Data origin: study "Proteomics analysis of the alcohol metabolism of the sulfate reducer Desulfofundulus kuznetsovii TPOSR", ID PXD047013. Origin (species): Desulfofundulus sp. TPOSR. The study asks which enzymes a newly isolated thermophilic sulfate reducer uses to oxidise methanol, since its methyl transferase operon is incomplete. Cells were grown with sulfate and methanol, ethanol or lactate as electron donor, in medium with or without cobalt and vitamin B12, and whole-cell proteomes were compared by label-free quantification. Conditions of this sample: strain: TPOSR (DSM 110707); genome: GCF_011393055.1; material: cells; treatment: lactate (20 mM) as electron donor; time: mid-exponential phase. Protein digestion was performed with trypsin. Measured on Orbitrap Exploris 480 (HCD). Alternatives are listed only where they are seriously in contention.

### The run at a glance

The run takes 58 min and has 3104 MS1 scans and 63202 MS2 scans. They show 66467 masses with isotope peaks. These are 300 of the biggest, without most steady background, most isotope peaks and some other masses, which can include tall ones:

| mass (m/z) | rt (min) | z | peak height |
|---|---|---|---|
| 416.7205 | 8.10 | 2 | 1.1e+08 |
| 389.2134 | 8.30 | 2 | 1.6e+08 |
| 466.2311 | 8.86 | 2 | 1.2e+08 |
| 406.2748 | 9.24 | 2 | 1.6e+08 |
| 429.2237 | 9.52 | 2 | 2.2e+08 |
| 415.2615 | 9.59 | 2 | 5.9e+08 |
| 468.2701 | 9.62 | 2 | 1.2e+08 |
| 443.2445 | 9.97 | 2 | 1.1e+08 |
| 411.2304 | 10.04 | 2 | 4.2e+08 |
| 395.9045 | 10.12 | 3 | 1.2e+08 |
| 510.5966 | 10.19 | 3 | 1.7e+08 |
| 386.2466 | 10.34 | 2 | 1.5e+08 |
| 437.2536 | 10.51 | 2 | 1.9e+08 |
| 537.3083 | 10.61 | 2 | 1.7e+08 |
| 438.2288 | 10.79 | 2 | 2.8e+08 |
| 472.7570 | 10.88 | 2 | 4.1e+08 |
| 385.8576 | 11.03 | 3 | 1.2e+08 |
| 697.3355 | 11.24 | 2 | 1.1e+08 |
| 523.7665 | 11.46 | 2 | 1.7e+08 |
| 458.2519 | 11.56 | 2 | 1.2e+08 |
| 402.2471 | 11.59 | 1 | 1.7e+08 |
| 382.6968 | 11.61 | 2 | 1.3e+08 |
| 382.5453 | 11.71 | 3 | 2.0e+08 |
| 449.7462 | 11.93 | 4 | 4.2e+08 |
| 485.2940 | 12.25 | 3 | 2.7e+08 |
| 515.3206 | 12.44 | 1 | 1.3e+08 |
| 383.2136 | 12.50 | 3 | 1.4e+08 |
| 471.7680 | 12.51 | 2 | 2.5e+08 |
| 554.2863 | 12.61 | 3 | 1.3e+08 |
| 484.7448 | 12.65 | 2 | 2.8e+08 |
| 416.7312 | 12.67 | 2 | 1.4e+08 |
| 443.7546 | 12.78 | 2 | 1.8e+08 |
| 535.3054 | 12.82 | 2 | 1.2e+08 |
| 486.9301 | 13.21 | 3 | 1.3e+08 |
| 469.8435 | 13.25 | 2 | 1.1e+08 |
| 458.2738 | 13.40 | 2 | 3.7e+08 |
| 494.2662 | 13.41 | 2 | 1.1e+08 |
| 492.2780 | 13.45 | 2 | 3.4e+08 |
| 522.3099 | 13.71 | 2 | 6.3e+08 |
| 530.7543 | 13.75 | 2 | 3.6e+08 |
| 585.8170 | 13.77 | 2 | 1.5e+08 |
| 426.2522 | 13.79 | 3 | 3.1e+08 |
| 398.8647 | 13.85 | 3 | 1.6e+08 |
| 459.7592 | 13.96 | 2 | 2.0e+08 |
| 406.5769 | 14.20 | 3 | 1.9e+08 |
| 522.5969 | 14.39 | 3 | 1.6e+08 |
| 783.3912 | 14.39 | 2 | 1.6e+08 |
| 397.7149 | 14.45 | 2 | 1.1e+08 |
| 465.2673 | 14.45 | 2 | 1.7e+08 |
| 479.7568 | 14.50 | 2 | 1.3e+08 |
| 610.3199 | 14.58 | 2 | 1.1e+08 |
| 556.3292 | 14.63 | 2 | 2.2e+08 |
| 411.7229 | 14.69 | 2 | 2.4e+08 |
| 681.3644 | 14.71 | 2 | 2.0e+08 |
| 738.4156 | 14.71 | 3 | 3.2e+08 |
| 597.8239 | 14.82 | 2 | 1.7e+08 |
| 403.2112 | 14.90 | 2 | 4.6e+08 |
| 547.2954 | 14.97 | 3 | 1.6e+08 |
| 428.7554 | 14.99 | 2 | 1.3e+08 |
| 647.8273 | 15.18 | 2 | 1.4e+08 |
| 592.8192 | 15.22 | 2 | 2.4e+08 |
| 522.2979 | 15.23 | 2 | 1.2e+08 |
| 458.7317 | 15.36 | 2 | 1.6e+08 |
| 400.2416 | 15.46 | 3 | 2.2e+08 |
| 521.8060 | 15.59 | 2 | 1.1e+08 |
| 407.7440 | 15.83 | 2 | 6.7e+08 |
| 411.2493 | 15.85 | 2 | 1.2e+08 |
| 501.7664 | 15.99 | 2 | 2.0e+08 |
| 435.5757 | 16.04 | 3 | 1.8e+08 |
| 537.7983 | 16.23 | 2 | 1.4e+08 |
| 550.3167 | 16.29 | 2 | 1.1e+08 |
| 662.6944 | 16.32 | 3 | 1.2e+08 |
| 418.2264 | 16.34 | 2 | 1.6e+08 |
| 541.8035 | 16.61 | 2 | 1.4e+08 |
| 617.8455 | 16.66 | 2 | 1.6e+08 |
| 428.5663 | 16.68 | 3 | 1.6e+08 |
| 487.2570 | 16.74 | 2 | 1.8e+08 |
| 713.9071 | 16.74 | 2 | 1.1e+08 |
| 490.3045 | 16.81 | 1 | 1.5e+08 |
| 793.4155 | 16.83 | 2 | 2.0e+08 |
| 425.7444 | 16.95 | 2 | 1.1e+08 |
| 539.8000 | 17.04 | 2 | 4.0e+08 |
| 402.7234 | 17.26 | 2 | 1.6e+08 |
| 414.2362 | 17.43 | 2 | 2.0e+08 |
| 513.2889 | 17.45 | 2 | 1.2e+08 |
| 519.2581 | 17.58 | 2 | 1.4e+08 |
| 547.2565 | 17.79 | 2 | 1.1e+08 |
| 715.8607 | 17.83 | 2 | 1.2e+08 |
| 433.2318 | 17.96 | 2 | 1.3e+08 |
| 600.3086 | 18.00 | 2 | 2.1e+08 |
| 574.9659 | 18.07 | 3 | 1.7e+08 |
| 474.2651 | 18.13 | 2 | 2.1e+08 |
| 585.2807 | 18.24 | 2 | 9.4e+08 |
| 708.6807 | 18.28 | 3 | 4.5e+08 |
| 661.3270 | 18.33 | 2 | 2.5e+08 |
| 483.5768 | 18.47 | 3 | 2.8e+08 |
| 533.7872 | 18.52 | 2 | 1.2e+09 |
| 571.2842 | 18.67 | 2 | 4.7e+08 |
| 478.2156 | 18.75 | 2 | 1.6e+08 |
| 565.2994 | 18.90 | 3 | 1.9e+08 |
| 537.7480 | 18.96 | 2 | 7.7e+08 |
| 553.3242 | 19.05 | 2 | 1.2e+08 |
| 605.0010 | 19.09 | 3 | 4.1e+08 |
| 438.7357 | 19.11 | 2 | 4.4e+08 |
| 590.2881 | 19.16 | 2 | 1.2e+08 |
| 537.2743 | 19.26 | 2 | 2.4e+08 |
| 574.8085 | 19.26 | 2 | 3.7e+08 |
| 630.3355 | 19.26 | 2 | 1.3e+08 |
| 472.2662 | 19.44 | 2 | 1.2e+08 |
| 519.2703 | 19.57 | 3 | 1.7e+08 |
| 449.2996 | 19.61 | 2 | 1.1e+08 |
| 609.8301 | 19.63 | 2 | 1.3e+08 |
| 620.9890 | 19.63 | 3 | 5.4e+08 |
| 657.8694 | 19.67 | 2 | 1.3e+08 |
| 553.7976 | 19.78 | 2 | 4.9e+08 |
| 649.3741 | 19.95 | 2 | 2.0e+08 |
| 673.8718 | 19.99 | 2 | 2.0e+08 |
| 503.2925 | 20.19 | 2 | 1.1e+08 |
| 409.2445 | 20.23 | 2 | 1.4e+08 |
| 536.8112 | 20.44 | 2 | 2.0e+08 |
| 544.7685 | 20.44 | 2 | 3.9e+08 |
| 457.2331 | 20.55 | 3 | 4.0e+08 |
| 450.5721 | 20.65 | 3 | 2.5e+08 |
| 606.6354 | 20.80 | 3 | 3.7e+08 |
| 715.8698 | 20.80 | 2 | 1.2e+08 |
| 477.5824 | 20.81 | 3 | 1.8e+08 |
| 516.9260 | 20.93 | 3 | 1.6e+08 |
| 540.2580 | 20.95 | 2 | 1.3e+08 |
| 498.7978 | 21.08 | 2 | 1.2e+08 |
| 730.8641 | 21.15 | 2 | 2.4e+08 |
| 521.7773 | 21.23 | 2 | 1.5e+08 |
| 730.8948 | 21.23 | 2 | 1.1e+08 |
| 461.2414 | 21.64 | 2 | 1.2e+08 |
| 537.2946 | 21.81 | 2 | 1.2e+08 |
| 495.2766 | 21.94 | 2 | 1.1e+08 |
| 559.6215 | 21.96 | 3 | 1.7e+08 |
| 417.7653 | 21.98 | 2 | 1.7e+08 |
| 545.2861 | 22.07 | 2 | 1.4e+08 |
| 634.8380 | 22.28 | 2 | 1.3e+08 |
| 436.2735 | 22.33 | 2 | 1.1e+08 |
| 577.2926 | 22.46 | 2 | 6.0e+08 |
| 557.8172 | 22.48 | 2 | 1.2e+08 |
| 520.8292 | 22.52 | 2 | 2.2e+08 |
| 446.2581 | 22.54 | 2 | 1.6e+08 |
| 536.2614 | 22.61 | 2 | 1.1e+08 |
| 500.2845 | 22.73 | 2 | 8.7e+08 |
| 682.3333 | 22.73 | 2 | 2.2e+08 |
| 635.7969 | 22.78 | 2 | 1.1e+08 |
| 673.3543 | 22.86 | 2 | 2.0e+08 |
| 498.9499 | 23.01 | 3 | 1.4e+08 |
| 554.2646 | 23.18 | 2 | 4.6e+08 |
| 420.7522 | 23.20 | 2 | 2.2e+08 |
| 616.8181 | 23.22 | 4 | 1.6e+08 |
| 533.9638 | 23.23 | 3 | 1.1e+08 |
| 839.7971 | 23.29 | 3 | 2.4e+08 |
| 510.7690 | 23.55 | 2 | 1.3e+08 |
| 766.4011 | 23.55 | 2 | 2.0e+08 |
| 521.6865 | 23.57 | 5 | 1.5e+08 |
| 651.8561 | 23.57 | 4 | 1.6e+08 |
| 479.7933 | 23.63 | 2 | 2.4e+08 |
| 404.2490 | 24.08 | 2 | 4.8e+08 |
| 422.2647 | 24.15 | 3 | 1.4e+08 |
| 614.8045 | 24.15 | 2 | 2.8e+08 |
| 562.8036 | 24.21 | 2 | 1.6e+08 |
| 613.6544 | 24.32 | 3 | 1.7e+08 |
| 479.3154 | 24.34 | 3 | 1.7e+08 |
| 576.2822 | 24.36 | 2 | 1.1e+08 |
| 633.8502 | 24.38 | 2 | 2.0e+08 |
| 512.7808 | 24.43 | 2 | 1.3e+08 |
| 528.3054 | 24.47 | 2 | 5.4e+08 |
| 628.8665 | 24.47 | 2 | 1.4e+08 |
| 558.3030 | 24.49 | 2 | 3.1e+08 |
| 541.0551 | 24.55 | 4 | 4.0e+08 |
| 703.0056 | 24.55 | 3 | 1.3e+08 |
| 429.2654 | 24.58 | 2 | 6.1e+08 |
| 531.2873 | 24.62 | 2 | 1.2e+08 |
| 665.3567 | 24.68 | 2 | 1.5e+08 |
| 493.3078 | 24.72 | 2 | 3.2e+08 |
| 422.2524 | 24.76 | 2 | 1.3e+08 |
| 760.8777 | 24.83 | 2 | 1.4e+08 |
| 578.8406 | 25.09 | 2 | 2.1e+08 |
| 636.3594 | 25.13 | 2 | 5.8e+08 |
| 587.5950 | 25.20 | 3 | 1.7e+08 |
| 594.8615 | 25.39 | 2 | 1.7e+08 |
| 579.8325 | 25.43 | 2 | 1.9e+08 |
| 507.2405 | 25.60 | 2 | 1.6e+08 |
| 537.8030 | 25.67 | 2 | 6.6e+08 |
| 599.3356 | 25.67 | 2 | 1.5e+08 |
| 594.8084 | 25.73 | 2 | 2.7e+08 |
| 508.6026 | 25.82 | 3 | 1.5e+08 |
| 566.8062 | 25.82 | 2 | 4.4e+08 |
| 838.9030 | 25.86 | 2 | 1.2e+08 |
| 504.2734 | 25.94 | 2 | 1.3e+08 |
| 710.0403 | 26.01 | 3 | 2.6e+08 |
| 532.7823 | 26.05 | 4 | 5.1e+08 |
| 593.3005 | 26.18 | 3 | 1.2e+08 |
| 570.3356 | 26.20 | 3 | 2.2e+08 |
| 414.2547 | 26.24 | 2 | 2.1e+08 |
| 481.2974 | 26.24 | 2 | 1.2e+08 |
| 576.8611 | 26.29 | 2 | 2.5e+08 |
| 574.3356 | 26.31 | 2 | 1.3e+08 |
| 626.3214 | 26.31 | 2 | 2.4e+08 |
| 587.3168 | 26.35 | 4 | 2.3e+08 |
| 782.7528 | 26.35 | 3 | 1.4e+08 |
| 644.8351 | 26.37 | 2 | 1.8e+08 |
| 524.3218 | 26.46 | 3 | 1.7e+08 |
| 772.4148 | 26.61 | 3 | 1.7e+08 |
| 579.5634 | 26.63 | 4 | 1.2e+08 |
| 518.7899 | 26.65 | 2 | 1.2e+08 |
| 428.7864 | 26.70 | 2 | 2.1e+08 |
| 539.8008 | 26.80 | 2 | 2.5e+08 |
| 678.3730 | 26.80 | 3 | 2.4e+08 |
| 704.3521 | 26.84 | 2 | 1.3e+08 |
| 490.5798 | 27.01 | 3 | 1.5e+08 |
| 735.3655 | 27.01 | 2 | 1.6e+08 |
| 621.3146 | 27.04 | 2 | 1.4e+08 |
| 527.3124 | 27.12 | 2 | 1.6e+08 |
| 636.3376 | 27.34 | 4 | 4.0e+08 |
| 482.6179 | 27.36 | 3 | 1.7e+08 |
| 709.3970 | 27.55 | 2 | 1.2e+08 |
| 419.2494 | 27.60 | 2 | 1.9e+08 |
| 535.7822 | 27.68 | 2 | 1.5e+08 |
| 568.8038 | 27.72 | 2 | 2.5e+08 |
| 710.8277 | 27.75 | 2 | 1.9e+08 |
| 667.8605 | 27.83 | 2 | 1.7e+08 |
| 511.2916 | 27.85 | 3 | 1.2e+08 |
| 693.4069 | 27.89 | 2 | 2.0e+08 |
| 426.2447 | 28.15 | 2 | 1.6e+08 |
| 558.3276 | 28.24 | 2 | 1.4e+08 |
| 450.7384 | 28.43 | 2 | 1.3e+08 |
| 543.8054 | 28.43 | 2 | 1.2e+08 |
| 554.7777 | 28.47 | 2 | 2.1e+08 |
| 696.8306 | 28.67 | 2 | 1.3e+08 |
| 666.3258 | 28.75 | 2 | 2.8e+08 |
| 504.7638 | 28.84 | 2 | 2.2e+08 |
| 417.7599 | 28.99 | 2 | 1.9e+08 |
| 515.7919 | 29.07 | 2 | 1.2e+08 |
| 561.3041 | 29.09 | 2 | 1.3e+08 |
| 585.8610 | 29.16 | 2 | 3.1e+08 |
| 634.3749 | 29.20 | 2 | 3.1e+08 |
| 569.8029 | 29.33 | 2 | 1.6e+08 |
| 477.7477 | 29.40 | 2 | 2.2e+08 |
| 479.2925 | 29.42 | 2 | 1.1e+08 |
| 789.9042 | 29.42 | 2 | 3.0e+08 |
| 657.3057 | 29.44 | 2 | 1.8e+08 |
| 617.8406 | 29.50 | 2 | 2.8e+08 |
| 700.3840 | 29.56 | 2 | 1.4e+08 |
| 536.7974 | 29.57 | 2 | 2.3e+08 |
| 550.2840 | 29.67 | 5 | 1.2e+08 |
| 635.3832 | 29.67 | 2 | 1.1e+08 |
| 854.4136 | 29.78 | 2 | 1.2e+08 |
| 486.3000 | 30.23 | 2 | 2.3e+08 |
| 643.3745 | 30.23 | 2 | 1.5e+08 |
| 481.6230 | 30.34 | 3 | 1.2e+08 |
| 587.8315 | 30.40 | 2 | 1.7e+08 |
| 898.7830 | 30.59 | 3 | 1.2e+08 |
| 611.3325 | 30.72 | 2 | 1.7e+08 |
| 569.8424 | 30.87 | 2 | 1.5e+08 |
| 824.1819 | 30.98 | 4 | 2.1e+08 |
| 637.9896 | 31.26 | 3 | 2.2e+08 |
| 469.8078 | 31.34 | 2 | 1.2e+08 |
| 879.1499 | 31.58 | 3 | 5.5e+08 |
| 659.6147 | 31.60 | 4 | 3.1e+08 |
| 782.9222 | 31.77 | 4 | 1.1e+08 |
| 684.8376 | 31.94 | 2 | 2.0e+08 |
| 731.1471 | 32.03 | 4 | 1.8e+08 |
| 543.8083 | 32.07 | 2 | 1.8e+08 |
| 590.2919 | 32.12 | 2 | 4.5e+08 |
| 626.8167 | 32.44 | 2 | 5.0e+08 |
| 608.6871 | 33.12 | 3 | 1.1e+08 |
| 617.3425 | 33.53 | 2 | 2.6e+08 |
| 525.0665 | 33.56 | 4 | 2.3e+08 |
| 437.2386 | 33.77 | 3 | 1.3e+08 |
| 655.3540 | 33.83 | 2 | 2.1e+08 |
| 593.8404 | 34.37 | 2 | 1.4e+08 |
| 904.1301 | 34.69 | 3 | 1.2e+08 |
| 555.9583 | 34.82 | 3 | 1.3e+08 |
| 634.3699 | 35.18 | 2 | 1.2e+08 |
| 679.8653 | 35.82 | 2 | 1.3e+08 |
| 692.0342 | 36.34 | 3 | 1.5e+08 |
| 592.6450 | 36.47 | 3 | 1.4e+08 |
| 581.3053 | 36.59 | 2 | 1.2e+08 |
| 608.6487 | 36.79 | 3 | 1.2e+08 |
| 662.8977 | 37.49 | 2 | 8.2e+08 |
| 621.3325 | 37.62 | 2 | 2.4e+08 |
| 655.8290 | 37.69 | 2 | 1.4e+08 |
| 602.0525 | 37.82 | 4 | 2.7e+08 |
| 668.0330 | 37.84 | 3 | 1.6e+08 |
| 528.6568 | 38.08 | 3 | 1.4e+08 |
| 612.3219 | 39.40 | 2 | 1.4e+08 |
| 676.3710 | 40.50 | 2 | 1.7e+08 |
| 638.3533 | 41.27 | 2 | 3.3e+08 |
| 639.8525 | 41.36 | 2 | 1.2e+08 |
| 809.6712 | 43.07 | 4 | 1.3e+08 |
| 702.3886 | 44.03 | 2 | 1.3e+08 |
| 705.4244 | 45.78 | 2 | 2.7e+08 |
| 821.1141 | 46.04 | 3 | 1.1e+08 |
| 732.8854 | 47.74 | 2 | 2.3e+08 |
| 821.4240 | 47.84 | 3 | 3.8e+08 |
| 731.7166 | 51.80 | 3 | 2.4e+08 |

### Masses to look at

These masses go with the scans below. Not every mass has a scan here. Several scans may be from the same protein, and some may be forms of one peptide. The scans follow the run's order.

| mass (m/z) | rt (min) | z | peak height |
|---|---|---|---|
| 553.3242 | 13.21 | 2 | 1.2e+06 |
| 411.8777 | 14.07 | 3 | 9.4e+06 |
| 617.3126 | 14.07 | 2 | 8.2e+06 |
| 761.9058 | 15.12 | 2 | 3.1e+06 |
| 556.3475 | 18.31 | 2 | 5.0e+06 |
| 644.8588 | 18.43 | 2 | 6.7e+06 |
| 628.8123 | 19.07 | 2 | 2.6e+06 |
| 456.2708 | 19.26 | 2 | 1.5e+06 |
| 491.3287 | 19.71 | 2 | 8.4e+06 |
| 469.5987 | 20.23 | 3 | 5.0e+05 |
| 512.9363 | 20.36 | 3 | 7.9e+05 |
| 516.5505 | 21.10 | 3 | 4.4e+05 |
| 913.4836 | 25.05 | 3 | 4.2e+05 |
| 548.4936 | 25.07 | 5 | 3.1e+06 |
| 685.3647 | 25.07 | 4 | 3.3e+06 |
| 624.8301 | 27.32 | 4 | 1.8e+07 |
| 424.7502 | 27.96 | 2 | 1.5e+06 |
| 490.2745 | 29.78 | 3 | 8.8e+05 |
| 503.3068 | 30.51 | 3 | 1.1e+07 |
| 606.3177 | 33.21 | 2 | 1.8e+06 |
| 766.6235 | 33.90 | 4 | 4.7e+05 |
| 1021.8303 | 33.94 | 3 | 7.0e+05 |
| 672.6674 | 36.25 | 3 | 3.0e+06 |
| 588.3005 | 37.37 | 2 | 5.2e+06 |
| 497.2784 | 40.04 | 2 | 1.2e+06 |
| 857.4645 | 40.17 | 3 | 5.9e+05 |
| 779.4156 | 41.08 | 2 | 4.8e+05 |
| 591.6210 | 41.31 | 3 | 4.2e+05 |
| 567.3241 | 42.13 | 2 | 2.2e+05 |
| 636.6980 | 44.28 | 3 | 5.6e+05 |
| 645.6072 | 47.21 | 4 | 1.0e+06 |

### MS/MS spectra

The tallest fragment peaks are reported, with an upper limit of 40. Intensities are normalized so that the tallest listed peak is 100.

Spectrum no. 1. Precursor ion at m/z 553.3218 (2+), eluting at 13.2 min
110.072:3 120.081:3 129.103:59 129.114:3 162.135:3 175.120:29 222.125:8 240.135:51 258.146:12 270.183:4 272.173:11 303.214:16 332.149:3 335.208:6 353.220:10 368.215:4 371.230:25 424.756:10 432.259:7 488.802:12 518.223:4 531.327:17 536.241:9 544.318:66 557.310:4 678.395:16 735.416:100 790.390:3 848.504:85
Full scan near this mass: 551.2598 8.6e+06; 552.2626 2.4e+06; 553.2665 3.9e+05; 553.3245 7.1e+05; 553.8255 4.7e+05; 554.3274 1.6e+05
Assignment: EKIGFVEKR, probability 0.90
Explained peaks:
ion	m/z
y6	735.416
y7	848.504
precursor-H2O++	544.318
b2-H2O	240.135
y1	175.120
b3	371.230
y4	531.327
y2	303.214
y5	678.395
y8++	488.802
b2	258.146
b3-H2O	353.220
y7++	424.756
y3	432.259
y6++	368.215
b5-H2O	557.310
imm(F)	120.081
imm(R)	129.114

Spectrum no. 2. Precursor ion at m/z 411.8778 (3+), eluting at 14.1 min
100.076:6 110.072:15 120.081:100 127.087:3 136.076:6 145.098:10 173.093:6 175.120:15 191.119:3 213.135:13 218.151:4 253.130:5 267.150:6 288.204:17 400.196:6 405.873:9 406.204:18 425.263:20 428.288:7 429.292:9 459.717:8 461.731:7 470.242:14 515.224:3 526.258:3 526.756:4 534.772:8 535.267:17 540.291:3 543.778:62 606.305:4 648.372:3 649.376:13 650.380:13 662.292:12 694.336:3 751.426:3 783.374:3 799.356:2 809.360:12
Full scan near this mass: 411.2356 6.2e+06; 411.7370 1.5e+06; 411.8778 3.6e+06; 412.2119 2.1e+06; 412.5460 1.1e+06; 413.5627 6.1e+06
Assignment: FFRENDHIR, probability 0.99
Explained peaks:
ion	m/z
imm(F)	120.081
y8++	543.778
y3	425.263
precursor-NH3+++	406.204
y2	288.204
y8-NH3++	535.267
imm(H)	110.072
y1	175.120
y7++	470.242
y3++	213.135
b6	809.360
precursor-H2O+++	405.873
y8-H2O++	534.772
y7-NH3++	461.731
a2	267.150
int REN	400.196
y6	783.374
y4	540.291
int REND	515.224
b5	694.336

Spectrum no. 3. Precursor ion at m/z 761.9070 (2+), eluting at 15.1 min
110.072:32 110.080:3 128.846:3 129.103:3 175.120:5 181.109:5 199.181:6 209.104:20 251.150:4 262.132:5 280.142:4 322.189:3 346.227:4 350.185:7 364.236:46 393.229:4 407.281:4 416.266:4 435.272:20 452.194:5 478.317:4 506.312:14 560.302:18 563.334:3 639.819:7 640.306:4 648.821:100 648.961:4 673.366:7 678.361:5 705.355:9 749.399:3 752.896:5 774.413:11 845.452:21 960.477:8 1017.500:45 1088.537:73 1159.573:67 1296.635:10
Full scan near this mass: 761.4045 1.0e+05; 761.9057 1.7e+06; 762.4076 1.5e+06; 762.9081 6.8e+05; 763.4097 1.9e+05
Assignment: ILHAAGDATGAEIQR, probability 0.99
Explained peaks:
ion	m/z
y13++	648.821
y11	1088.537
y12	1159.573
b3	364.236
y10	1017.500
imm(H)	110.072
y8	845.452
int HA	209.104
b4	435.272
b5	506.312
y7	774.413
y13	1296.635
y9	960.477
y6	673.366
y13-H2O++	639.819
a2	199.181
y1	175.120
b7	678.361
int HA-CO	181.109
precursor-H2O++	752.896
y3	416.266
b3-H2O	346.227
int LH	251.150
int HAA	280.142
a4	407.281
a5	478.317
int LHAA	393.229
y13-NH3++	640.306
b8	749.399
int LHA	322.189
b6	563.334

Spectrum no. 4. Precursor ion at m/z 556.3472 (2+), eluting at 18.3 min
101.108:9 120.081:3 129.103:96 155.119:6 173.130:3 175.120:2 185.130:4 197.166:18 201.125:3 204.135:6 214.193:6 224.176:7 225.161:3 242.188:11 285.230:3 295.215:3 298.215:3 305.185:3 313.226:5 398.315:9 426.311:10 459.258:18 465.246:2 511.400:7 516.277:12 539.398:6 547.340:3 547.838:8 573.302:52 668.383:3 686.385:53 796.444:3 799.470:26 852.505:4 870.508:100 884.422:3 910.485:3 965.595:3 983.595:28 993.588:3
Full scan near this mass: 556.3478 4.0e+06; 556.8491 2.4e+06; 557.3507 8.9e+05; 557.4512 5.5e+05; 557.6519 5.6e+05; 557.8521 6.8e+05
Assignment: KIAILGGPGTGK, probability 0.99
Explained peaks:
ion	m/z
y10	870.508
y1-H2O	129.103
y8	686.385
y7	573.302
y11	983.595
y9	799.470
y5	459.258
y6	516.277
b2	242.188
b4	426.311
a4	398.315
a1	101.108
precursor-NH3++	547.838
a5	511.400
b2-H2O	224.176
y2	204.135
b5	539.398
a2	214.193
b3	313.226
y10-H2O	852.505
int IA	185.130
b2-NH3	225.161
int IAI	298.215
y8-H2O	668.383
precursor-H2O++	547.340
a3	285.230
b3-H2O	295.215
y3	305.185

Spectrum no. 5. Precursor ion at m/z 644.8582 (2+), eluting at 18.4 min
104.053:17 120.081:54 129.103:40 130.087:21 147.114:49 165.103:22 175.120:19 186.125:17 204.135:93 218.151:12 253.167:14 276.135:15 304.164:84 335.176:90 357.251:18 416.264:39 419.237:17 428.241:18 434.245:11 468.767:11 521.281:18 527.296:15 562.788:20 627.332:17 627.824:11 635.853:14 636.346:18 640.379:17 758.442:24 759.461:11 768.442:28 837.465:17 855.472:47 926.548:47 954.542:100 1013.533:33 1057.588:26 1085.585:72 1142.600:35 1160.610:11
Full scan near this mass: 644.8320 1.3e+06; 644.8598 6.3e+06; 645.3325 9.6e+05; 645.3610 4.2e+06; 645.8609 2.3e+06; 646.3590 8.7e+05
Assignment: LRQEIQSVMGK, probability 0.99
Explained peaks:
ion	m/z
b8	954.542
y2	204.135
y3	335.176
b9	1085.585
y1	147.114
b7	855.472
a8	926.548
y1-H2O	129.103
b10	1142.600
b6	768.442
a9	1057.588
y1-NH3	130.087
y5	521.281
b7++	428.241
precursor-NH3++	636.346
b5	640.379
b7-H2O	837.465
b7-H2O++	419.237
imm(M)	104.053
y2-H2O	186.125
b4	527.296
precursor-H2O++	635.853
b2-NH3	253.167
y4	434.245
b8-H2O++	468.767

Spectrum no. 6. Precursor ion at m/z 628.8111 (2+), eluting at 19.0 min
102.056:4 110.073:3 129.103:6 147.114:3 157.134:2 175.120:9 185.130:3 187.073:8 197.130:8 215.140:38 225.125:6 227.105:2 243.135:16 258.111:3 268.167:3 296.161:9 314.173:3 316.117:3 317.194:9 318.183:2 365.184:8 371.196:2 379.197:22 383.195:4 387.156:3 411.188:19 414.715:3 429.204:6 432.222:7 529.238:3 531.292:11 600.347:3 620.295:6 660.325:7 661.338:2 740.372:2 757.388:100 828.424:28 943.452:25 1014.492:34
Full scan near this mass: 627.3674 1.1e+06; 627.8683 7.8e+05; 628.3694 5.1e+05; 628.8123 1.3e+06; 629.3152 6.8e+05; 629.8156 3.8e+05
Assignment: ELADAPEVDAAR, probability 0.99
Explained peaks:
ion	m/z
y7	757.388
a2	215.140
y10	1014.492
y8	828.424
y9	943.452
y7++	379.197
b4-H2O	411.188
b2	243.135
y5	531.292
b3-H2O	296.161
y3	317.194
y1	175.120
int AD	187.073
y4	432.222
b4	429.204
b2-H2O	225.125
precursor-NH3++	620.295
a1	102.056
y8++	414.715
int ADA	258.111
b3	314.173
int LA	185.130
int PE	227.105
int LADA	371.196
int LA-CO	157.134

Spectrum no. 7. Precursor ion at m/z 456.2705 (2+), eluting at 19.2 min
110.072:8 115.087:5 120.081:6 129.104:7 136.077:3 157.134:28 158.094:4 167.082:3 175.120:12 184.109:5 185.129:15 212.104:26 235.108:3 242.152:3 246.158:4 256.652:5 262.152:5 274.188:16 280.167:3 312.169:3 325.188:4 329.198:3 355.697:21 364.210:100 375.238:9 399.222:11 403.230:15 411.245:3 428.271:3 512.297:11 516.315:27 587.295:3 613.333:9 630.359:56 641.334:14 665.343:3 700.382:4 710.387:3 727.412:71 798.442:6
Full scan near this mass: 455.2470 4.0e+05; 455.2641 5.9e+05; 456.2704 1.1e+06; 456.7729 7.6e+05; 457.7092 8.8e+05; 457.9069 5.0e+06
Assignment: LAPNIEVR, probability 0.99
Explained peaks:
ion	m/z
y6++	364.210
y6	727.412
y5	630.359
a2	157.134
y4	516.315
int PN	212.104
y6-NH3++	355.697
y2	274.188
b2	185.129
y3	403.230
y1	175.120
y5-NH3	613.333
y7	798.442
int PN-CO	184.109
y1-NH3	158.094
int PNI	325.188
y6-NH3	710.387

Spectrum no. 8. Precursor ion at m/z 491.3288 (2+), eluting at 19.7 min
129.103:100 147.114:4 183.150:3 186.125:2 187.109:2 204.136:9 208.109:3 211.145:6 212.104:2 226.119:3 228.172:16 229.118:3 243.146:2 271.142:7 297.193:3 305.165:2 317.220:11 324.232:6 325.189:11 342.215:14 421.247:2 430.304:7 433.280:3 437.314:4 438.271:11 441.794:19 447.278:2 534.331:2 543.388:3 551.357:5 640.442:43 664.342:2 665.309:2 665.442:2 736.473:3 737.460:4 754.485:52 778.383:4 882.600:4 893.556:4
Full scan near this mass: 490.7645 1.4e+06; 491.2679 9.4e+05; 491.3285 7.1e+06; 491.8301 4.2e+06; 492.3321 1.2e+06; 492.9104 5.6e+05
Assignment: VKNPLILGK, probability 0.99
Explained peaks:
ion	m/z
y1-H2O	129.103
y7	754.485
y6	640.442
y8++	441.794
b2	228.172
b3	342.215
y3	317.220
b3-NH3	325.189
int NPLI	438.271
y2	204.136
y4	430.304
int PLI	324.232
b2-NH3	211.145
y7-NH3	737.460
y1	147.114
int PLIL	437.314
y8-NH3++	433.280
y5	543.388
int NP	212.104
y2-H2O	186.125
int KN	243.146
y2-NH3	187.109
b6	665.442

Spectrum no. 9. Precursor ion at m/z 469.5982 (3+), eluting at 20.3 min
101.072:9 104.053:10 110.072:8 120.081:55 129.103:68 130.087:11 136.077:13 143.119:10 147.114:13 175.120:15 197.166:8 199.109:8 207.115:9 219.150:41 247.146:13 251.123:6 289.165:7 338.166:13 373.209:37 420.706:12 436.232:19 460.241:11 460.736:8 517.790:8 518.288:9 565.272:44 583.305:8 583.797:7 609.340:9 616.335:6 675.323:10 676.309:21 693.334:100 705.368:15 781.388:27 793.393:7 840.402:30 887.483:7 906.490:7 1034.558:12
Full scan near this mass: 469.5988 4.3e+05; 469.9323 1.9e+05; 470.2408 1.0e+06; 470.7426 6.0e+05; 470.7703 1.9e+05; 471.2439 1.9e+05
Assignment: KIMFGLTKDPEK, probability 0.99
Explained peaks:
ion	m/z
y1-H2O	129.103
imm(F)	120.081
y3	373.209
y1	147.114
b9	1034.558
y1-NH3	130.087
imm(M)	104.053
b9++ iso1	518.288
y10++	583.305
b9++	517.790
b5++	289.165
y8	887.483
y5	616.335

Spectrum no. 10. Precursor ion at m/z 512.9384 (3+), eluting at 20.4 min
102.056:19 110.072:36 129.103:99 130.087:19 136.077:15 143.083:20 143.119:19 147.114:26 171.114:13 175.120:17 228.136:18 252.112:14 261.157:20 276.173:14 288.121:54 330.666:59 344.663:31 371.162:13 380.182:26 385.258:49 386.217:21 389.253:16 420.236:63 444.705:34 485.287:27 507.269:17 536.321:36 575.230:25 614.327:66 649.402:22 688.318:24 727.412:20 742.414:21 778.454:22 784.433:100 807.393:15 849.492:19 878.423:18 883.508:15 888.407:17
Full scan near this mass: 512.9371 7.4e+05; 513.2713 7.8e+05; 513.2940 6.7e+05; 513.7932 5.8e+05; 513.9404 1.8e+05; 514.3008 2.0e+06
Assignment: HNHEGLAELFKNK, probability 0.99
Explained peaks:
ion	m/z
y1-H2O	129.103
b5++	288.121
y4	536.321
imm(H)	110.072
b8++	444.705
b6++	344.663
y1	147.114
b7++	380.182
b5	575.230
b6	688.318
y5	649.402
y6	778.454
y2	261.157
y7	849.492
y1-NH3	130.087
imm(E)	102.056
b8	888.407
y3	389.253
b2	252.112
b3-H2O	371.162

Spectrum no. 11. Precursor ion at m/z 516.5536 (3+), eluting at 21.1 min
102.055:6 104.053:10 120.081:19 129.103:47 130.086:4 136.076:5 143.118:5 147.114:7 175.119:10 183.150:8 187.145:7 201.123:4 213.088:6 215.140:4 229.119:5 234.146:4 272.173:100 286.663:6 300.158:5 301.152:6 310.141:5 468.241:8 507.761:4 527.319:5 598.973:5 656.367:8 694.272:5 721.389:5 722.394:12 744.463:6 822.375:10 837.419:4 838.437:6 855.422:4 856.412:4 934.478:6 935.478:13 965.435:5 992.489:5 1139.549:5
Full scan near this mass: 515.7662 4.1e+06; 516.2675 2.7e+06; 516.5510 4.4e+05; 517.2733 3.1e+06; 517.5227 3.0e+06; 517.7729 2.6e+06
Assignment: no reliable match

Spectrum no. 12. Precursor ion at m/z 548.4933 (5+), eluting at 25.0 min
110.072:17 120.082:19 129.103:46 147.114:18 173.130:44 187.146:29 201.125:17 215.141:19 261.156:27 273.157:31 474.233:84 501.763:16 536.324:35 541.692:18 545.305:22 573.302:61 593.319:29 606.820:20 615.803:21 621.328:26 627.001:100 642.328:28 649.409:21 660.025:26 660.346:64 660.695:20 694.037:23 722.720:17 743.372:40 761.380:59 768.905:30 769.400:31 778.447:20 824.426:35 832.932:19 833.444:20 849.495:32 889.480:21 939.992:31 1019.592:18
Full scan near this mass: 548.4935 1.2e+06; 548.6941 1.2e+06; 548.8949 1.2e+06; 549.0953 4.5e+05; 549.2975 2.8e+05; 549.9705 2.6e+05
Assignment: SRETVSTATLQHNHE(me)GLAE(me)LFKNK, probability 0.25 / SR(me)E(me)TVSTATLQHNHEGLAELFKNK, probability 0.15
The fragments leave the site open.
Explained peaks under the best match:
ion	m/z
b4	474.233
b5	573.302
b7	761.380
y1-H2O	129.103
b7-H2O	743.372
y4	536.324
b6-H2O	642.328
y2	261.156
y17+++	660.025
a5	545.305
y5	649.409
imm(F)	120.082
y1	147.114
imm(H)	110.072
y19+++	722.720

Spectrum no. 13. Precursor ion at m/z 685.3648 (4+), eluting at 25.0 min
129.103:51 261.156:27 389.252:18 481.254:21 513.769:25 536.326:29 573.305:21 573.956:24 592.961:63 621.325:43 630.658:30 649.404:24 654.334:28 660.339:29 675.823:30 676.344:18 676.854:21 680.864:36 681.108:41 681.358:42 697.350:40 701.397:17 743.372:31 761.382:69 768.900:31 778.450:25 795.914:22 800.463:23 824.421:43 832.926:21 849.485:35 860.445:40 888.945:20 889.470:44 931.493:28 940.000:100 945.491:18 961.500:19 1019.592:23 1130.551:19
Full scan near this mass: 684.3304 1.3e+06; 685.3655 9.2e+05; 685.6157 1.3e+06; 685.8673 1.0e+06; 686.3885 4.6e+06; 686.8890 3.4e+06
Relative to scan 10, this peptide measures about 1201.64 Da heavier. Shared peaks include that scan's y2, y3, y4, y5, y6 and y7. Moved by the same mass, divided by the ion's charge: that scan's b5++ to 888.945 (b16++ here), b6++ to 945.491 (b17++ here).
Assignment: SR(me)E(me)TVSTATLQHNHEGLAELFKNK, probability 0.80
Explained peaks:
ion	m/z
y16++	940.000
b16+++	592.961
y1-H2O	129.103
y15++	889.470
y14-NH3++	824.421
precursor-NH3++++ iso1	681.358
precursor-NH3++++	681.108
b19+++	697.350
b8	860.445
precursor-H2O++++	680.864
y7	849.485
y13++	768.900
b17+++	630.658
y4	536.326
y16-NH3++	931.493
b18+++	654.334
y2	261.156
y6	778.450
b15+++	573.956
y5	649.404
y9	1019.592
b14++	795.914
y14++	832.926
b9++	481.254
b16++	888.945
b9	961.500
b17++	945.491
y3	389.252

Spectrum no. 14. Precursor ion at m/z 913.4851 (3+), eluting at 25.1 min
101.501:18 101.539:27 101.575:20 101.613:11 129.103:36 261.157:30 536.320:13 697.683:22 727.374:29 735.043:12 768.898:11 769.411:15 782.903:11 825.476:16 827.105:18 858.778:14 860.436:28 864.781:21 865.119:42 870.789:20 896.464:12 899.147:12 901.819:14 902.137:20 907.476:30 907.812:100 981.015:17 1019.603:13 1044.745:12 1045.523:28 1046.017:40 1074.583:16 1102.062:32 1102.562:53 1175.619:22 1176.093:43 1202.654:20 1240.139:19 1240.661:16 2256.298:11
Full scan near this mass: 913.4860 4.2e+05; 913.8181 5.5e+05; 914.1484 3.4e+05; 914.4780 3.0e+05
Assignment: SR(me)E(me)TVSTATLQHNHEGLAELFKNK, probability 0.35
Explained peaks:
ion	m/z
precursor-NH3+++	907.812
b20++ iso1	1102.562
b19++ iso1	1046.017
y1-H2O	129.103
b20++	1102.062
precursor-H2O+++	907.476
y2	261.157
b13++	727.374
b19++	1045.523
b11	1202.654
b10	1074.583
y9	1019.603
y4	536.320
y13++	768.898

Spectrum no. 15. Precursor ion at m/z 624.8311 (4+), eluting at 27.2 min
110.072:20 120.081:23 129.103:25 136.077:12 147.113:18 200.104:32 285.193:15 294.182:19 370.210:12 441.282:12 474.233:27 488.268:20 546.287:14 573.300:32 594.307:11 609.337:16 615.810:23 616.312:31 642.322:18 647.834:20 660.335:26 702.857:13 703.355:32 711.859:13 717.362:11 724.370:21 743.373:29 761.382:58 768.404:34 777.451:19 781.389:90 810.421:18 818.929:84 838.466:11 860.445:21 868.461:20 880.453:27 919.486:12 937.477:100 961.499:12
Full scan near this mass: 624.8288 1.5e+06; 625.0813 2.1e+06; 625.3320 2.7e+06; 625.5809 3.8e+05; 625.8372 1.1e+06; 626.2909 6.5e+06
Assignment: SR(me)E(me)TVSTATLQHNHEGLAELFK, probability 0.30 / SRETVSTATLQHNHE(me)GLAE(me)LFK, probability 0.05
The fragments leave the site open.
Explained peaks under the best match:
ion	m/z
y14++	818.929
y13++	768.404
y12-NH3++	703.355
y1-H2O	129.103
imm(F)	120.081
b8	860.445
imm(H)	110.072
y11++	647.834
y7	777.451
y2	294.182
y1	147.113
y14-NH3++	810.421
y14+++	546.287
y12-H2O++	702.857
y12++	711.859
b9	961.499

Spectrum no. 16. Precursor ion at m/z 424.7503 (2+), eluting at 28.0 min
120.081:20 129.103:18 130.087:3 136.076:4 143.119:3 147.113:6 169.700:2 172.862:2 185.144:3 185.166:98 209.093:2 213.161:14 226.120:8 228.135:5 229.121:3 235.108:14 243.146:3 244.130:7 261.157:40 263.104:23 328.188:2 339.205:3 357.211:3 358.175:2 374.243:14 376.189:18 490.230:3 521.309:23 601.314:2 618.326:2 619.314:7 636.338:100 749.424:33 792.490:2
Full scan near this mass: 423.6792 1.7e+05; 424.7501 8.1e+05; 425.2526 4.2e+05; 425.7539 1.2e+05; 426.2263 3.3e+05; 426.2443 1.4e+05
Assignment: VIDFLNK, probability 0.99
Explained peaks:
ion	m/z
y5	636.338
a2	185.166
y2	261.157
y6	749.424
y4	521.309
int DF	263.104
imm(F)	120.081
int IDF	376.189
y1-H2O	129.103
int DF-CO	235.108
y3	374.243
b2	213.161
y5-NH3	619.314
y2-NH3	244.130
y1	147.113
int LN	228.135
y1-NH3	130.087
y2-H2O	243.146
int DFLN	490.230
int ID	229.121
y3-NH3	357.211
y5-H2O	618.326
b3	328.188

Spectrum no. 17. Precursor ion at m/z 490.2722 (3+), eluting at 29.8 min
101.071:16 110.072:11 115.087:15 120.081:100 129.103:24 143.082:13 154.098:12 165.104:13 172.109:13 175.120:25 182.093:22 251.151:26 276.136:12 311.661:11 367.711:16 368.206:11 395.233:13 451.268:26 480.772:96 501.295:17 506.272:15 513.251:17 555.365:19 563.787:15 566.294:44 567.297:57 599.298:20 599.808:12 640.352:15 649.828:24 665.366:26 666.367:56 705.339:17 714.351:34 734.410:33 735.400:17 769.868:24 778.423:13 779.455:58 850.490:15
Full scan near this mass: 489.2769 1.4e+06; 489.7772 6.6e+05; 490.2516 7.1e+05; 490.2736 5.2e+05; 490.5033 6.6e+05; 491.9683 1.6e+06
Assignment: LHIHFSPIEFTK, probability 0.90
Explained peaks:
ion	m/z
imm(F)	120.081
y6	734.410
b2	251.151
y1-H2O	129.103
b4	501.295
b6	735.400
y6++	367.711
y4-H2O	506.272
y3	395.233
imm(H)	110.072
b6++	368.206

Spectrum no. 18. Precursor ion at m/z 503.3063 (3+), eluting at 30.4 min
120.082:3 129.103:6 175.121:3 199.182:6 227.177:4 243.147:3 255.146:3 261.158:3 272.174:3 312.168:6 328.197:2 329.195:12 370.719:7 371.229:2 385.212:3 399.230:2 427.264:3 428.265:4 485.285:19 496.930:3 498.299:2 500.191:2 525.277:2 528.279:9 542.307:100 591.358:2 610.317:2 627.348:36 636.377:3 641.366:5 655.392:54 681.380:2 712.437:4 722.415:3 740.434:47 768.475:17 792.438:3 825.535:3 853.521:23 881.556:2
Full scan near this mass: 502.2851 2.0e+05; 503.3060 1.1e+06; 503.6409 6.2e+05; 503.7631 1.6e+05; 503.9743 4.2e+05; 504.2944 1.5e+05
Assignment: none found

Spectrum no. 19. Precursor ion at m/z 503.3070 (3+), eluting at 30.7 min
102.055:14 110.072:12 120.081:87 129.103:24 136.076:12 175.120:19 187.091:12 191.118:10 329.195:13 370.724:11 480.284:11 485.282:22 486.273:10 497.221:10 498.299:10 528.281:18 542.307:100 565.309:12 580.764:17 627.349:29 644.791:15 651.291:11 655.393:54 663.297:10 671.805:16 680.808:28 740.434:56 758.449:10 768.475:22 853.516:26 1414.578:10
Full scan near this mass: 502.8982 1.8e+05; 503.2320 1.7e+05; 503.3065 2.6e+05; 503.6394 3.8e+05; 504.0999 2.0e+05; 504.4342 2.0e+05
Assignment: NKGVD(me)VLILGGVGPR, probability 0.70 / NK(me)GVDVLILGGVGPR, probability 0.20
The fragments leave the site open.
Explained peaks under the best match:
ion	m/z
y6	542.307
b7	740.434
y7	655.393
b6	627.349
b8	853.516
y5	485.282
y8	768.475
y1	175.120
b5	528.281
y3	329.195
b7++	370.724
b4-H2O++	191.118

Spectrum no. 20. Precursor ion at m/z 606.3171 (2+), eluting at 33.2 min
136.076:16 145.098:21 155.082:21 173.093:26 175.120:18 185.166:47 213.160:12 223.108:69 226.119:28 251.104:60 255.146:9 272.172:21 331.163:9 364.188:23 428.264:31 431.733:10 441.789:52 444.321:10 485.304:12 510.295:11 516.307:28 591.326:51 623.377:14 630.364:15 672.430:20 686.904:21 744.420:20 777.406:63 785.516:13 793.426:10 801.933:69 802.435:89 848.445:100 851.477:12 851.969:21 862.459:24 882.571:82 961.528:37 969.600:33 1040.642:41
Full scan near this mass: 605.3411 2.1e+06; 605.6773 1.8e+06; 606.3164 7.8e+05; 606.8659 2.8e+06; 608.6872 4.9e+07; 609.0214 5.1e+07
Assignment: SYIAWYGVPR, probability 0.99
Explained peaks:
ion	m/z
y7	848.445
a2	223.108
y6	777.406
b2	251.104
y5	591.326
y8	961.528
y4	428.264
b3	364.188
y2	272.172
y1	175.120
imm(Y)	136.076
y2-NH3	255.146
Likely also present: ATASPIEVALLK, charge 2, m/z 606.87; its peaks: b2 173.093, b4 331.163, y4 444.321, y6 672.430, y7 785.516, y8 882.571, y9 969.600, y10 1040.642

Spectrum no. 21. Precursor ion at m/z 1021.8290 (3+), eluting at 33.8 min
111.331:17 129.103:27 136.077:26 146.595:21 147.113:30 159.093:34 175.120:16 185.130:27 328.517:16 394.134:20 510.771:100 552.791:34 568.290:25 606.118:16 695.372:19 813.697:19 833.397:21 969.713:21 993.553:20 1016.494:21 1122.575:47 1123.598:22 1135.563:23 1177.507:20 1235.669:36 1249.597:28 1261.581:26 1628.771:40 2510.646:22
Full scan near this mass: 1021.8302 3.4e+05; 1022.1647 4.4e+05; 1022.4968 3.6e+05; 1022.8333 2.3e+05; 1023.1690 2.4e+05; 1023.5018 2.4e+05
Assignment: IATPLRDPEEIYDDWNDPEVDKAYAK, probability 0.90
Explained peaks:
ion	m/z
y9++	510.771
b10	1122.575
b14	1628.771
b11	1235.669
b10-H2O++	552.791
imm(W)	159.093
y1	147.113
y11	1249.597
b2	185.130
y1-H2O	129.103
imm(Y)	136.077
y10++	568.290
y10	1135.563
b9	993.553
y6	695.372

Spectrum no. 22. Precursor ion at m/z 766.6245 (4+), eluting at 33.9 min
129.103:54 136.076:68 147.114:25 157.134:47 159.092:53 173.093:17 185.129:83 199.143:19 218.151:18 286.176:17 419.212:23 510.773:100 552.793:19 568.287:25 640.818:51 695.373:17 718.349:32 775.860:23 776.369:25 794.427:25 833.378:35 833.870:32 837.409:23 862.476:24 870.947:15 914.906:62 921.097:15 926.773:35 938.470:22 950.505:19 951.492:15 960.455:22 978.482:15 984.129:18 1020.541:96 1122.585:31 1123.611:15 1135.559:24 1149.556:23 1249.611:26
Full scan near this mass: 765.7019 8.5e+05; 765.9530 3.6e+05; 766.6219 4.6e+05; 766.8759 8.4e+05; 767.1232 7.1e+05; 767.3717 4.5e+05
The same neutral mass as scan 21, at another charge and at about the same time. The peaks in common include scan 21's b2, b10, y1, y6, y9++, y10, y10++ and y11.
Assignment: IATPLRDPEEIYDDWNDPEVDKAYAK, probability 0.99
Explained peaks:
ion	m/z
y9++	510.773
y9	1020.541
b2	185.129
imm(Y)	136.076
y15++	914.906
y1-H2O	129.103
imm(W)	159.092
a2	157.134
y14++	833.378
y23+++	926.773
y12++	718.349
b10	1122.585
y11	1249.611
y13++ iso1	776.369
y1	147.114
y10++	568.287
y10	1135.559
y13++	775.860
y24+++	960.455
b10-H2O++	552.793
y2	218.151
y25+++	984.129
int AT	173.093
b3	286.176
y6	695.373

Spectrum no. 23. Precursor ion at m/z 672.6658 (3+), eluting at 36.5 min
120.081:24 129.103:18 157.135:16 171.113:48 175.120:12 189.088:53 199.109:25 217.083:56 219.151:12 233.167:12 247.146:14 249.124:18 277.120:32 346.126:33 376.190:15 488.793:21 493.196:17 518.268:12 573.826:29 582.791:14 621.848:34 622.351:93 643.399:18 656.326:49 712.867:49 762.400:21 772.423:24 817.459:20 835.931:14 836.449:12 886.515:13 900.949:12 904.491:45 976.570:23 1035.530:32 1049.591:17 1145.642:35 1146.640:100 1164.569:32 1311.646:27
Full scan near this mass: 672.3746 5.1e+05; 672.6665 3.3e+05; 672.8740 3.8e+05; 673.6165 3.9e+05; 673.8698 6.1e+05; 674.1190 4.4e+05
Assignment: SEEFVIFEMSGQEIKSR, probability 0.99
Explained peaks:
ion	m/z
b2	217.083
a2	189.088
y12++	712.867
y11++	656.326
y8	904.491
b3	346.126
y10	1164.569
y9	1035.530
int EF	277.120
y11	1311.646
imm(F)	120.081
y13++	762.400
y7	817.459
int EF-CO	249.124
b4	493.196
int EFV	376.190
y10++	582.791
y14++	835.931
int FV	247.146
y9++	518.268
int FV-CO	219.151
y1	175.120

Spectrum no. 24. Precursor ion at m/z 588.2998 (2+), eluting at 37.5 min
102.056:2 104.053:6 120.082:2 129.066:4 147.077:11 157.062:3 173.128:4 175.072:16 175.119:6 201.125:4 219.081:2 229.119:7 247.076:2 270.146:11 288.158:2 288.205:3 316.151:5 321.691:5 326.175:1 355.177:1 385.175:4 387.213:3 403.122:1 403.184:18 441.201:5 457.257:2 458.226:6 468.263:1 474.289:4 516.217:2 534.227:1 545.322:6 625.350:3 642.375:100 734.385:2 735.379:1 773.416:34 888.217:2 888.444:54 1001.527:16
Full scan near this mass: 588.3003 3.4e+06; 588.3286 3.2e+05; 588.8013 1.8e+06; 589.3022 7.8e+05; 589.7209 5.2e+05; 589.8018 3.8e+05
Assignment: SSLDMPAWLR, probability 0.99
Explained peaks:
ion	m/z
y5	642.375
y7	888.444
y6	773.416
b4	403.184
b2	175.072
y8	1001.527
b3-H2O	270.146
a2	147.077
int LD	229.119
y1	175.119
y4	545.322
imm(M)	104.053
y5++	321.691
int SLD	316.151
int SL-CO	173.128
int SL	201.125
y3	474.289
b4-H2O	385.175
y5-NH3	625.350
y6++	387.213
y2	288.205
b2-H2O	157.062
int DM-CO	219.081
b3	288.158
b5-H2O	516.217
int DM	247.076
y3-NH3	457.257
int PAWL	468.263
int PAW	355.177
b5	534.227

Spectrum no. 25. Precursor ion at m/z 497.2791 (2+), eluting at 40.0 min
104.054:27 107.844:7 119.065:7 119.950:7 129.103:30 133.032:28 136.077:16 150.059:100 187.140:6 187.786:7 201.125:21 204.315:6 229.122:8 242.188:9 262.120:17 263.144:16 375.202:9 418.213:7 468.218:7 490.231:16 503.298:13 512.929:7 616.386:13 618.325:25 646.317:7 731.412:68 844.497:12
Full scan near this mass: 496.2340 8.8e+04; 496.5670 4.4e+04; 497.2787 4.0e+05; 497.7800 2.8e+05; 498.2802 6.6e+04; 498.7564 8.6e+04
Assignment: IKNFLDIM, probability 0.99
Explained peaks:
ion	m/z
y1	150.059
b6	731.412
imm(M)	104.054
int LD-CO	201.125
int NF	262.120
y2	263.144
int NFLD	490.231
b5	616.386
b4	503.298
b7	844.497
int NFL	375.202
b2	242.188
int LD	229.122

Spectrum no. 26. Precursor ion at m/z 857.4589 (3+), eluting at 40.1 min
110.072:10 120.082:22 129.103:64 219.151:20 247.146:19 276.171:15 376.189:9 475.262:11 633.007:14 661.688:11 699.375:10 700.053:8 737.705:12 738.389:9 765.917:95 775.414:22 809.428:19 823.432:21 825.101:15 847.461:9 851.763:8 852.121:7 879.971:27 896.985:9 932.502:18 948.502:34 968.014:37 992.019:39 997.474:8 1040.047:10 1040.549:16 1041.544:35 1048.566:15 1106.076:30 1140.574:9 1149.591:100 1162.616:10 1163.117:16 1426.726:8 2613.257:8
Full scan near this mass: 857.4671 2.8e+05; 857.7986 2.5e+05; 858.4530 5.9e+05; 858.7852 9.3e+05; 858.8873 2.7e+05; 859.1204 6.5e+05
Assignment: VFLDLSHLDPAMVQQRFPTISR, probability 0.90
Explained peaks:
ion	m/z
y13++	765.917
y17++	992.019
y16++	948.502
y19++	1106.076
y15++	879.971
imm(F)	120.082
y20+++	775.414
y14++	823.432
a2	219.151
b2	247.146
y20++ iso1	1163.117
b9	1040.549
y18++	1048.566
b4	475.262
imm(H)	110.072
y20++	1162.616
y18-NH3++	1040.047
int FLD	376.189

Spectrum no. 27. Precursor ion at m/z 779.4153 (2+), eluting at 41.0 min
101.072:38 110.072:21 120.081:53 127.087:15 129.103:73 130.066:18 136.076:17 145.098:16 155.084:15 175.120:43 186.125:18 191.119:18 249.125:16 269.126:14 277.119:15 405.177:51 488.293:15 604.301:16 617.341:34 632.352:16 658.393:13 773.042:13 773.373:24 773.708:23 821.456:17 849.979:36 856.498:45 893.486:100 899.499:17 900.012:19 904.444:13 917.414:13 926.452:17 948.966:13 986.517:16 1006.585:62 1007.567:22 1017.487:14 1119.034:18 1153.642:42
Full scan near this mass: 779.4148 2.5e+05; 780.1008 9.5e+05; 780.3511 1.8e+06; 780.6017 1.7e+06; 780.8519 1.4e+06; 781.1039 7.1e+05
Assignment: FEQFLLYEGQKR, probability 0.90
Explained peaks:
ion	m/z
y7	893.486
y8	1006.585
imm(F)	120.081
b3	405.177
y1	175.120
y9	1153.642
imm(Q)	101.072
y5	617.341
imm(Y)	136.076
a2	249.125
y10-H2O++	632.352
y4	488.293
b2	277.119

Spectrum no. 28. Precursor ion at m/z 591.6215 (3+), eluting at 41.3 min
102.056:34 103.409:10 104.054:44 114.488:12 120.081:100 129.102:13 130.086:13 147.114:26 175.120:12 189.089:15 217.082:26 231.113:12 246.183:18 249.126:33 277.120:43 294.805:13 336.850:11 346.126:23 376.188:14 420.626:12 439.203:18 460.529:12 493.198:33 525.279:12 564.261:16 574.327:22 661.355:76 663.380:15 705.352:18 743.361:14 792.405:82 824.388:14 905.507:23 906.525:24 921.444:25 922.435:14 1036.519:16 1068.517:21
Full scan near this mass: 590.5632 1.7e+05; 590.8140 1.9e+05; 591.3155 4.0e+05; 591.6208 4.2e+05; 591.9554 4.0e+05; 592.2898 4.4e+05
Compared with scan 23, this peptide measures about 243.13 Da lighter. Recurring here: scan 23's b2, b3 and b4. Moved by the same mass: scan 23's y7 to 574.327 (y5 here), y8 to 661.355 (y6 here), y9 to 792.405 (y7 here), y10 to 921.444 (y8 here), y11 to 1068.517 (y9 here).
Assignment: SEEFVIFEMSGQEIK, probability 0.99
Explained peaks:
ion	m/z
imm(F)	120.081
y7	792.405
y6	661.355
imm(M)	104.054
int EF	277.120
imm(E)	102.056
b4	493.198
int EF-CO	249.126
y1	147.114
b2	217.082
y8	921.444
b3	346.126
y5	574.327
y9	1068.517
b6	705.352
a2	189.089
int EFV	376.188
y1-H2O	129.102
y1-NH3	130.086

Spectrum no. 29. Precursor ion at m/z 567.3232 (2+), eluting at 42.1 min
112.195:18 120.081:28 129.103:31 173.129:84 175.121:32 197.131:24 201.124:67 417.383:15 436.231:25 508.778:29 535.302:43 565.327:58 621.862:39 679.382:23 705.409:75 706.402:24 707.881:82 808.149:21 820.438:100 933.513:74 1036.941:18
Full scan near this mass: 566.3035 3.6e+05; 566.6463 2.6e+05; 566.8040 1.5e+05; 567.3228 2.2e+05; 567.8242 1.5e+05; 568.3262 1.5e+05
Assignment: SLLDGLVFGGR, probability 0.99
Explained peaks:
ion	m/z
y8	820.438
a2	173.129
y7	705.409
y9	933.513
b2	201.124
y5	535.302
y1	175.121
imm(F)	120.081
y4	436.231

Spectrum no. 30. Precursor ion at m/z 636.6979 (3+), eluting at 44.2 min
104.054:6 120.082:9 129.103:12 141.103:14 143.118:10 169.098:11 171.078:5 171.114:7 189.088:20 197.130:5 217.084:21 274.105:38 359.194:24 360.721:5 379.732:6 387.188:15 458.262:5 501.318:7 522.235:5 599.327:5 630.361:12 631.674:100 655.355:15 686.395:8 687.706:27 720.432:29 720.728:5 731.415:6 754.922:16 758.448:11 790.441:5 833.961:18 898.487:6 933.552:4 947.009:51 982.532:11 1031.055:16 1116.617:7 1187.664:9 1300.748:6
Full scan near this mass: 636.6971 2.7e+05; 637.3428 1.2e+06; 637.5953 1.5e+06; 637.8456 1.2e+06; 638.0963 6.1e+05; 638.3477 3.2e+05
Assignment: IKNFLDIMNVPYTIVK, probability 0.90
Explained peaks:
ion	m/z
y6	720.432
y14++	833.961
y1-H2O	129.103
imm(F)	120.082
b6	731.415
imm(M)	104.054
y6++	360.721
y8	933.552

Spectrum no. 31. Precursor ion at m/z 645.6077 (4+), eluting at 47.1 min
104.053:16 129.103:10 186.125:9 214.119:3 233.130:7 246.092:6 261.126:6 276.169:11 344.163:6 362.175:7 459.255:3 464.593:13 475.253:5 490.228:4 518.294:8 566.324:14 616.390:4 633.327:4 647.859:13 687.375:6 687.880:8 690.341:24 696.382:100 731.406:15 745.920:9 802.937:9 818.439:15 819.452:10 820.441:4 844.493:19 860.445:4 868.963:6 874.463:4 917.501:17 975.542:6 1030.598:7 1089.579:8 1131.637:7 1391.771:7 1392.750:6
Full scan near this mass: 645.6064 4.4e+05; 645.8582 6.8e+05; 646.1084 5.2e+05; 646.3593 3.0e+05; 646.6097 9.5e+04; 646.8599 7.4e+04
Compared with scan 30, this peptide measures about 671.33 Da heavier. Recurring here: scan 30's b6. Shifted by that mass, divided by the ion's charge: that scan's y6 to 1391.771 (y12 here), y6++ to 696.382 (y12++ here).
Assignment: IKNFLDIMNVPYTIVKGDLETR, probability 0.99
Explained peaks:
ion	m/z
y12++	696.382
y6	690.341
b7	844.493
y8	917.501
imm(M)	104.053
b6	731.406
y7	818.439
y10++	566.324
y11++	647.859
y12+++	464.593
y2	276.169
y14++	802.937
y13++	745.920
int KG	186.125
y4	518.294
b9	1089.579
y12-NH3++	687.880
int PY-CO	233.130
y10	1131.637
y9	1030.598
int PYT	362.175
y12	1391.771
y12-H2O++	687.375
int MN	246.092
b8	975.542
int PYT-H2O	344.163
int PY	261.126
int PYTI	475.253
y5	633.327
b5	616.390
int NFLD	490.228
y8++	459.255
int NV	214.119

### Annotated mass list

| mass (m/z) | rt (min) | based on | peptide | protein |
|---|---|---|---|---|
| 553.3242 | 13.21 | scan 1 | EKIGFVEKR | AAA domain-containing protein (A0A1M6IJX8) |
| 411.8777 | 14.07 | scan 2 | FFRENDHIR | lexA |
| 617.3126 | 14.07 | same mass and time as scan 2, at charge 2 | FFRENDHIR | lexA |
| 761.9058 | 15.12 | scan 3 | ILHAAGDATGAEIQR | L-aspartate oxidase (A0A1M6DZP8) |
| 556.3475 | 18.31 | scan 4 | KIAILGGPGTGK | AAA domain-containing protein (A0A1M6IJX8) |
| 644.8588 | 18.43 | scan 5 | LRQEIQSVMGK | L-aspartate oxidase (A0A1M6DZP8) |
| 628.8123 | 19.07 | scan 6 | ELADAPEVDAAR | L-aspartate oxidase (A0A1M6DZP8) |
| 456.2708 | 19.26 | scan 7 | LAPNIEVR | L-aspartate oxidase (A0A1M6DZP8) |
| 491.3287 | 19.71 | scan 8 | VKNPLILGK | lexA |
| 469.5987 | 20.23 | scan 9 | KIMFGLTKDPEK | DUF4264 domain-containing protein (A0A1M6DG56) |
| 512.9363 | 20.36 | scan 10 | HNHEGLAELFKNK | Predicted Fe-Mo cluster-binding protein, NifX family (A0A1M6I8T3) |
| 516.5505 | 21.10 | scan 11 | unknown | - |
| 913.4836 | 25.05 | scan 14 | SR(me)E(me)TVSTATLQHNHEGLAELFKNK (only a guess) | Predicted Fe-Mo cluster-binding protein, NifX family (A0A1M6I8T3), if the peptide is right |
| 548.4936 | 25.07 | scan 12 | SRETVSTATLQHNHE(me)GLAE(me)LFKNK (only a guess) | Predicted Fe-Mo cluster-binding protein, NifX family (A0A1M6I8T3), if the peptide is right |
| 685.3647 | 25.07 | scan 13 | SR(me)E(me)TVSTATLQHNHEGLAELFKNK (uncertain) | Predicted Fe-Mo cluster-binding protein, NifX family (A0A1M6I8T3), if the peptide is right |
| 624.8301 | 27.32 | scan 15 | SR(me)E(me)TVSTATLQHNHEGLAELFK (only a guess) | Predicted Fe-Mo cluster-binding protein, NifX family (A0A1M6I8T3), if the peptide is right |
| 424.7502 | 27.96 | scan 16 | VIDFLNK | DUF4264 domain-containing protein (A0A1M6DG56) |
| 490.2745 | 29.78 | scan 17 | LHIHFSPIEFTK | Deoxyribonuclease-4 (A0A1M6L4C7) |
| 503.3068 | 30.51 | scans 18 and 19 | NKGVD(me)VLILGGVGPR (site uncertain) | Predicted Fe-Mo cluster-binding protein, NifX family (A0A1M6I8T3) |
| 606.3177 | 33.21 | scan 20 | SYIAWYGVPR | AAA domain-containing protein (A0A1M6IJX8) |
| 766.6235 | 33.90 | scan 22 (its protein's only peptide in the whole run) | IATPLRDPEEIYDDWNDPEVDKAYAK | Uncharacterized protein (A0A1M6EJ20) (rests on one peptide) |
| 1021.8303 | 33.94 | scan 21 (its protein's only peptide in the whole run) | IATPLRDPEEIYDDWNDPEVDKAYAK | Uncharacterized protein (A0A1M6EJ20) (rests on one peptide) |
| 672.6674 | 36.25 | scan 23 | SEEFVIFEMSGQEIKSR | Predicted Fe-Mo cluster-binding protein, NifX family (A0A1M6I8T3) |
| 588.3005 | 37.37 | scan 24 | SSLDMPAWLR | Deoxyribonuclease-4 (A0A1M6L4C7) |
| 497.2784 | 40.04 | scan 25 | IKNFLDIM | AAA domain-containing protein (A0A1M6IJX8) |
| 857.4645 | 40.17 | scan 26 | VFLDLSHLDPAMVQQRFPTISR | L-aspartate oxidase (A0A1M6DZP8) |
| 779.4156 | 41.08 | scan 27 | FEQFLLYEGQKR | AAA domain-containing protein (A0A1M6IJX8) |
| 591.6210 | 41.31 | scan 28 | SEEFVIFEMSGQEIK | Predicted Fe-Mo cluster-binding protein, NifX family (A0A1M6I8T3) |
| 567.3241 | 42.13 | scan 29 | SLLDGLVFGGR | L-aspartate oxidase (A0A1M6DZP8) |
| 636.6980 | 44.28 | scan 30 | IKNFLDIMNVPYTIVK | AAA domain-containing protein (A0A1M6IJX8) |
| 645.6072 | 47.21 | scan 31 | IKNFLDIMNVPYTIVKGDLETR | AAA domain-containing protein (A0A1M6IJX8) |

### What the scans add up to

- Scans 1, 4, 20, 25, 27, 30 and 31: 7 peptides of AAA domain-containing protein (SAMN02745219_02353, A0A1M6IJX8, Desulfofundulus thermosubterraneus). These scans cover residues 9-20, 47-56, 59-70, 154-175 and 181-189 of its 209 residues.
- Scans 2 and 8: 2 peptides of LexA repressor (lexA, A0A1M6BKH9, Desulfofundulus thermosubterraneus). These scans cover residues 165-173 and 186-194 of its 202 residues.
- Scans 3, 5, 6, 7, 26 and 29: 6 peptides of L-aspartate oxidase (SAMN02745219_01075, A0A1M6DZP8, Desulfofundulus thermosubterraneus). These scans cover residues 135-149, 157-164, 309-330, 391-401 and 423-445 of its 526 residues.
- Scans 9 and 16: 2 peptides of DUF4264 domain-containing protein (SAMN02745219_00904, A0A1M6DG56, Desulfofundulus thermosubterraneus). These scans cover residues 25-31 and 37-48 of its 58 residues.
- Scans 10, 19, 23 and 28: 4 peptides of Predicted Fe-Mo cluster-binding protein, NifX family (SAMN02745219_02248, A0A1M6I8T3, Desulfofundulus thermosubterraneus). These scans cover residues 19-35 and 45-70 of its 126 residues. Scans 12, 13, 14 and 15 may belong here too.
- Scans 17 and 24: 2 peptides of Deoxyribonuclease-4 (SAMN02745219_03045, A0A1M6L4C7, Desulfofundulus thermosubterraneus). These scans cover residues 21-30 and 215-226 of its 288 residues.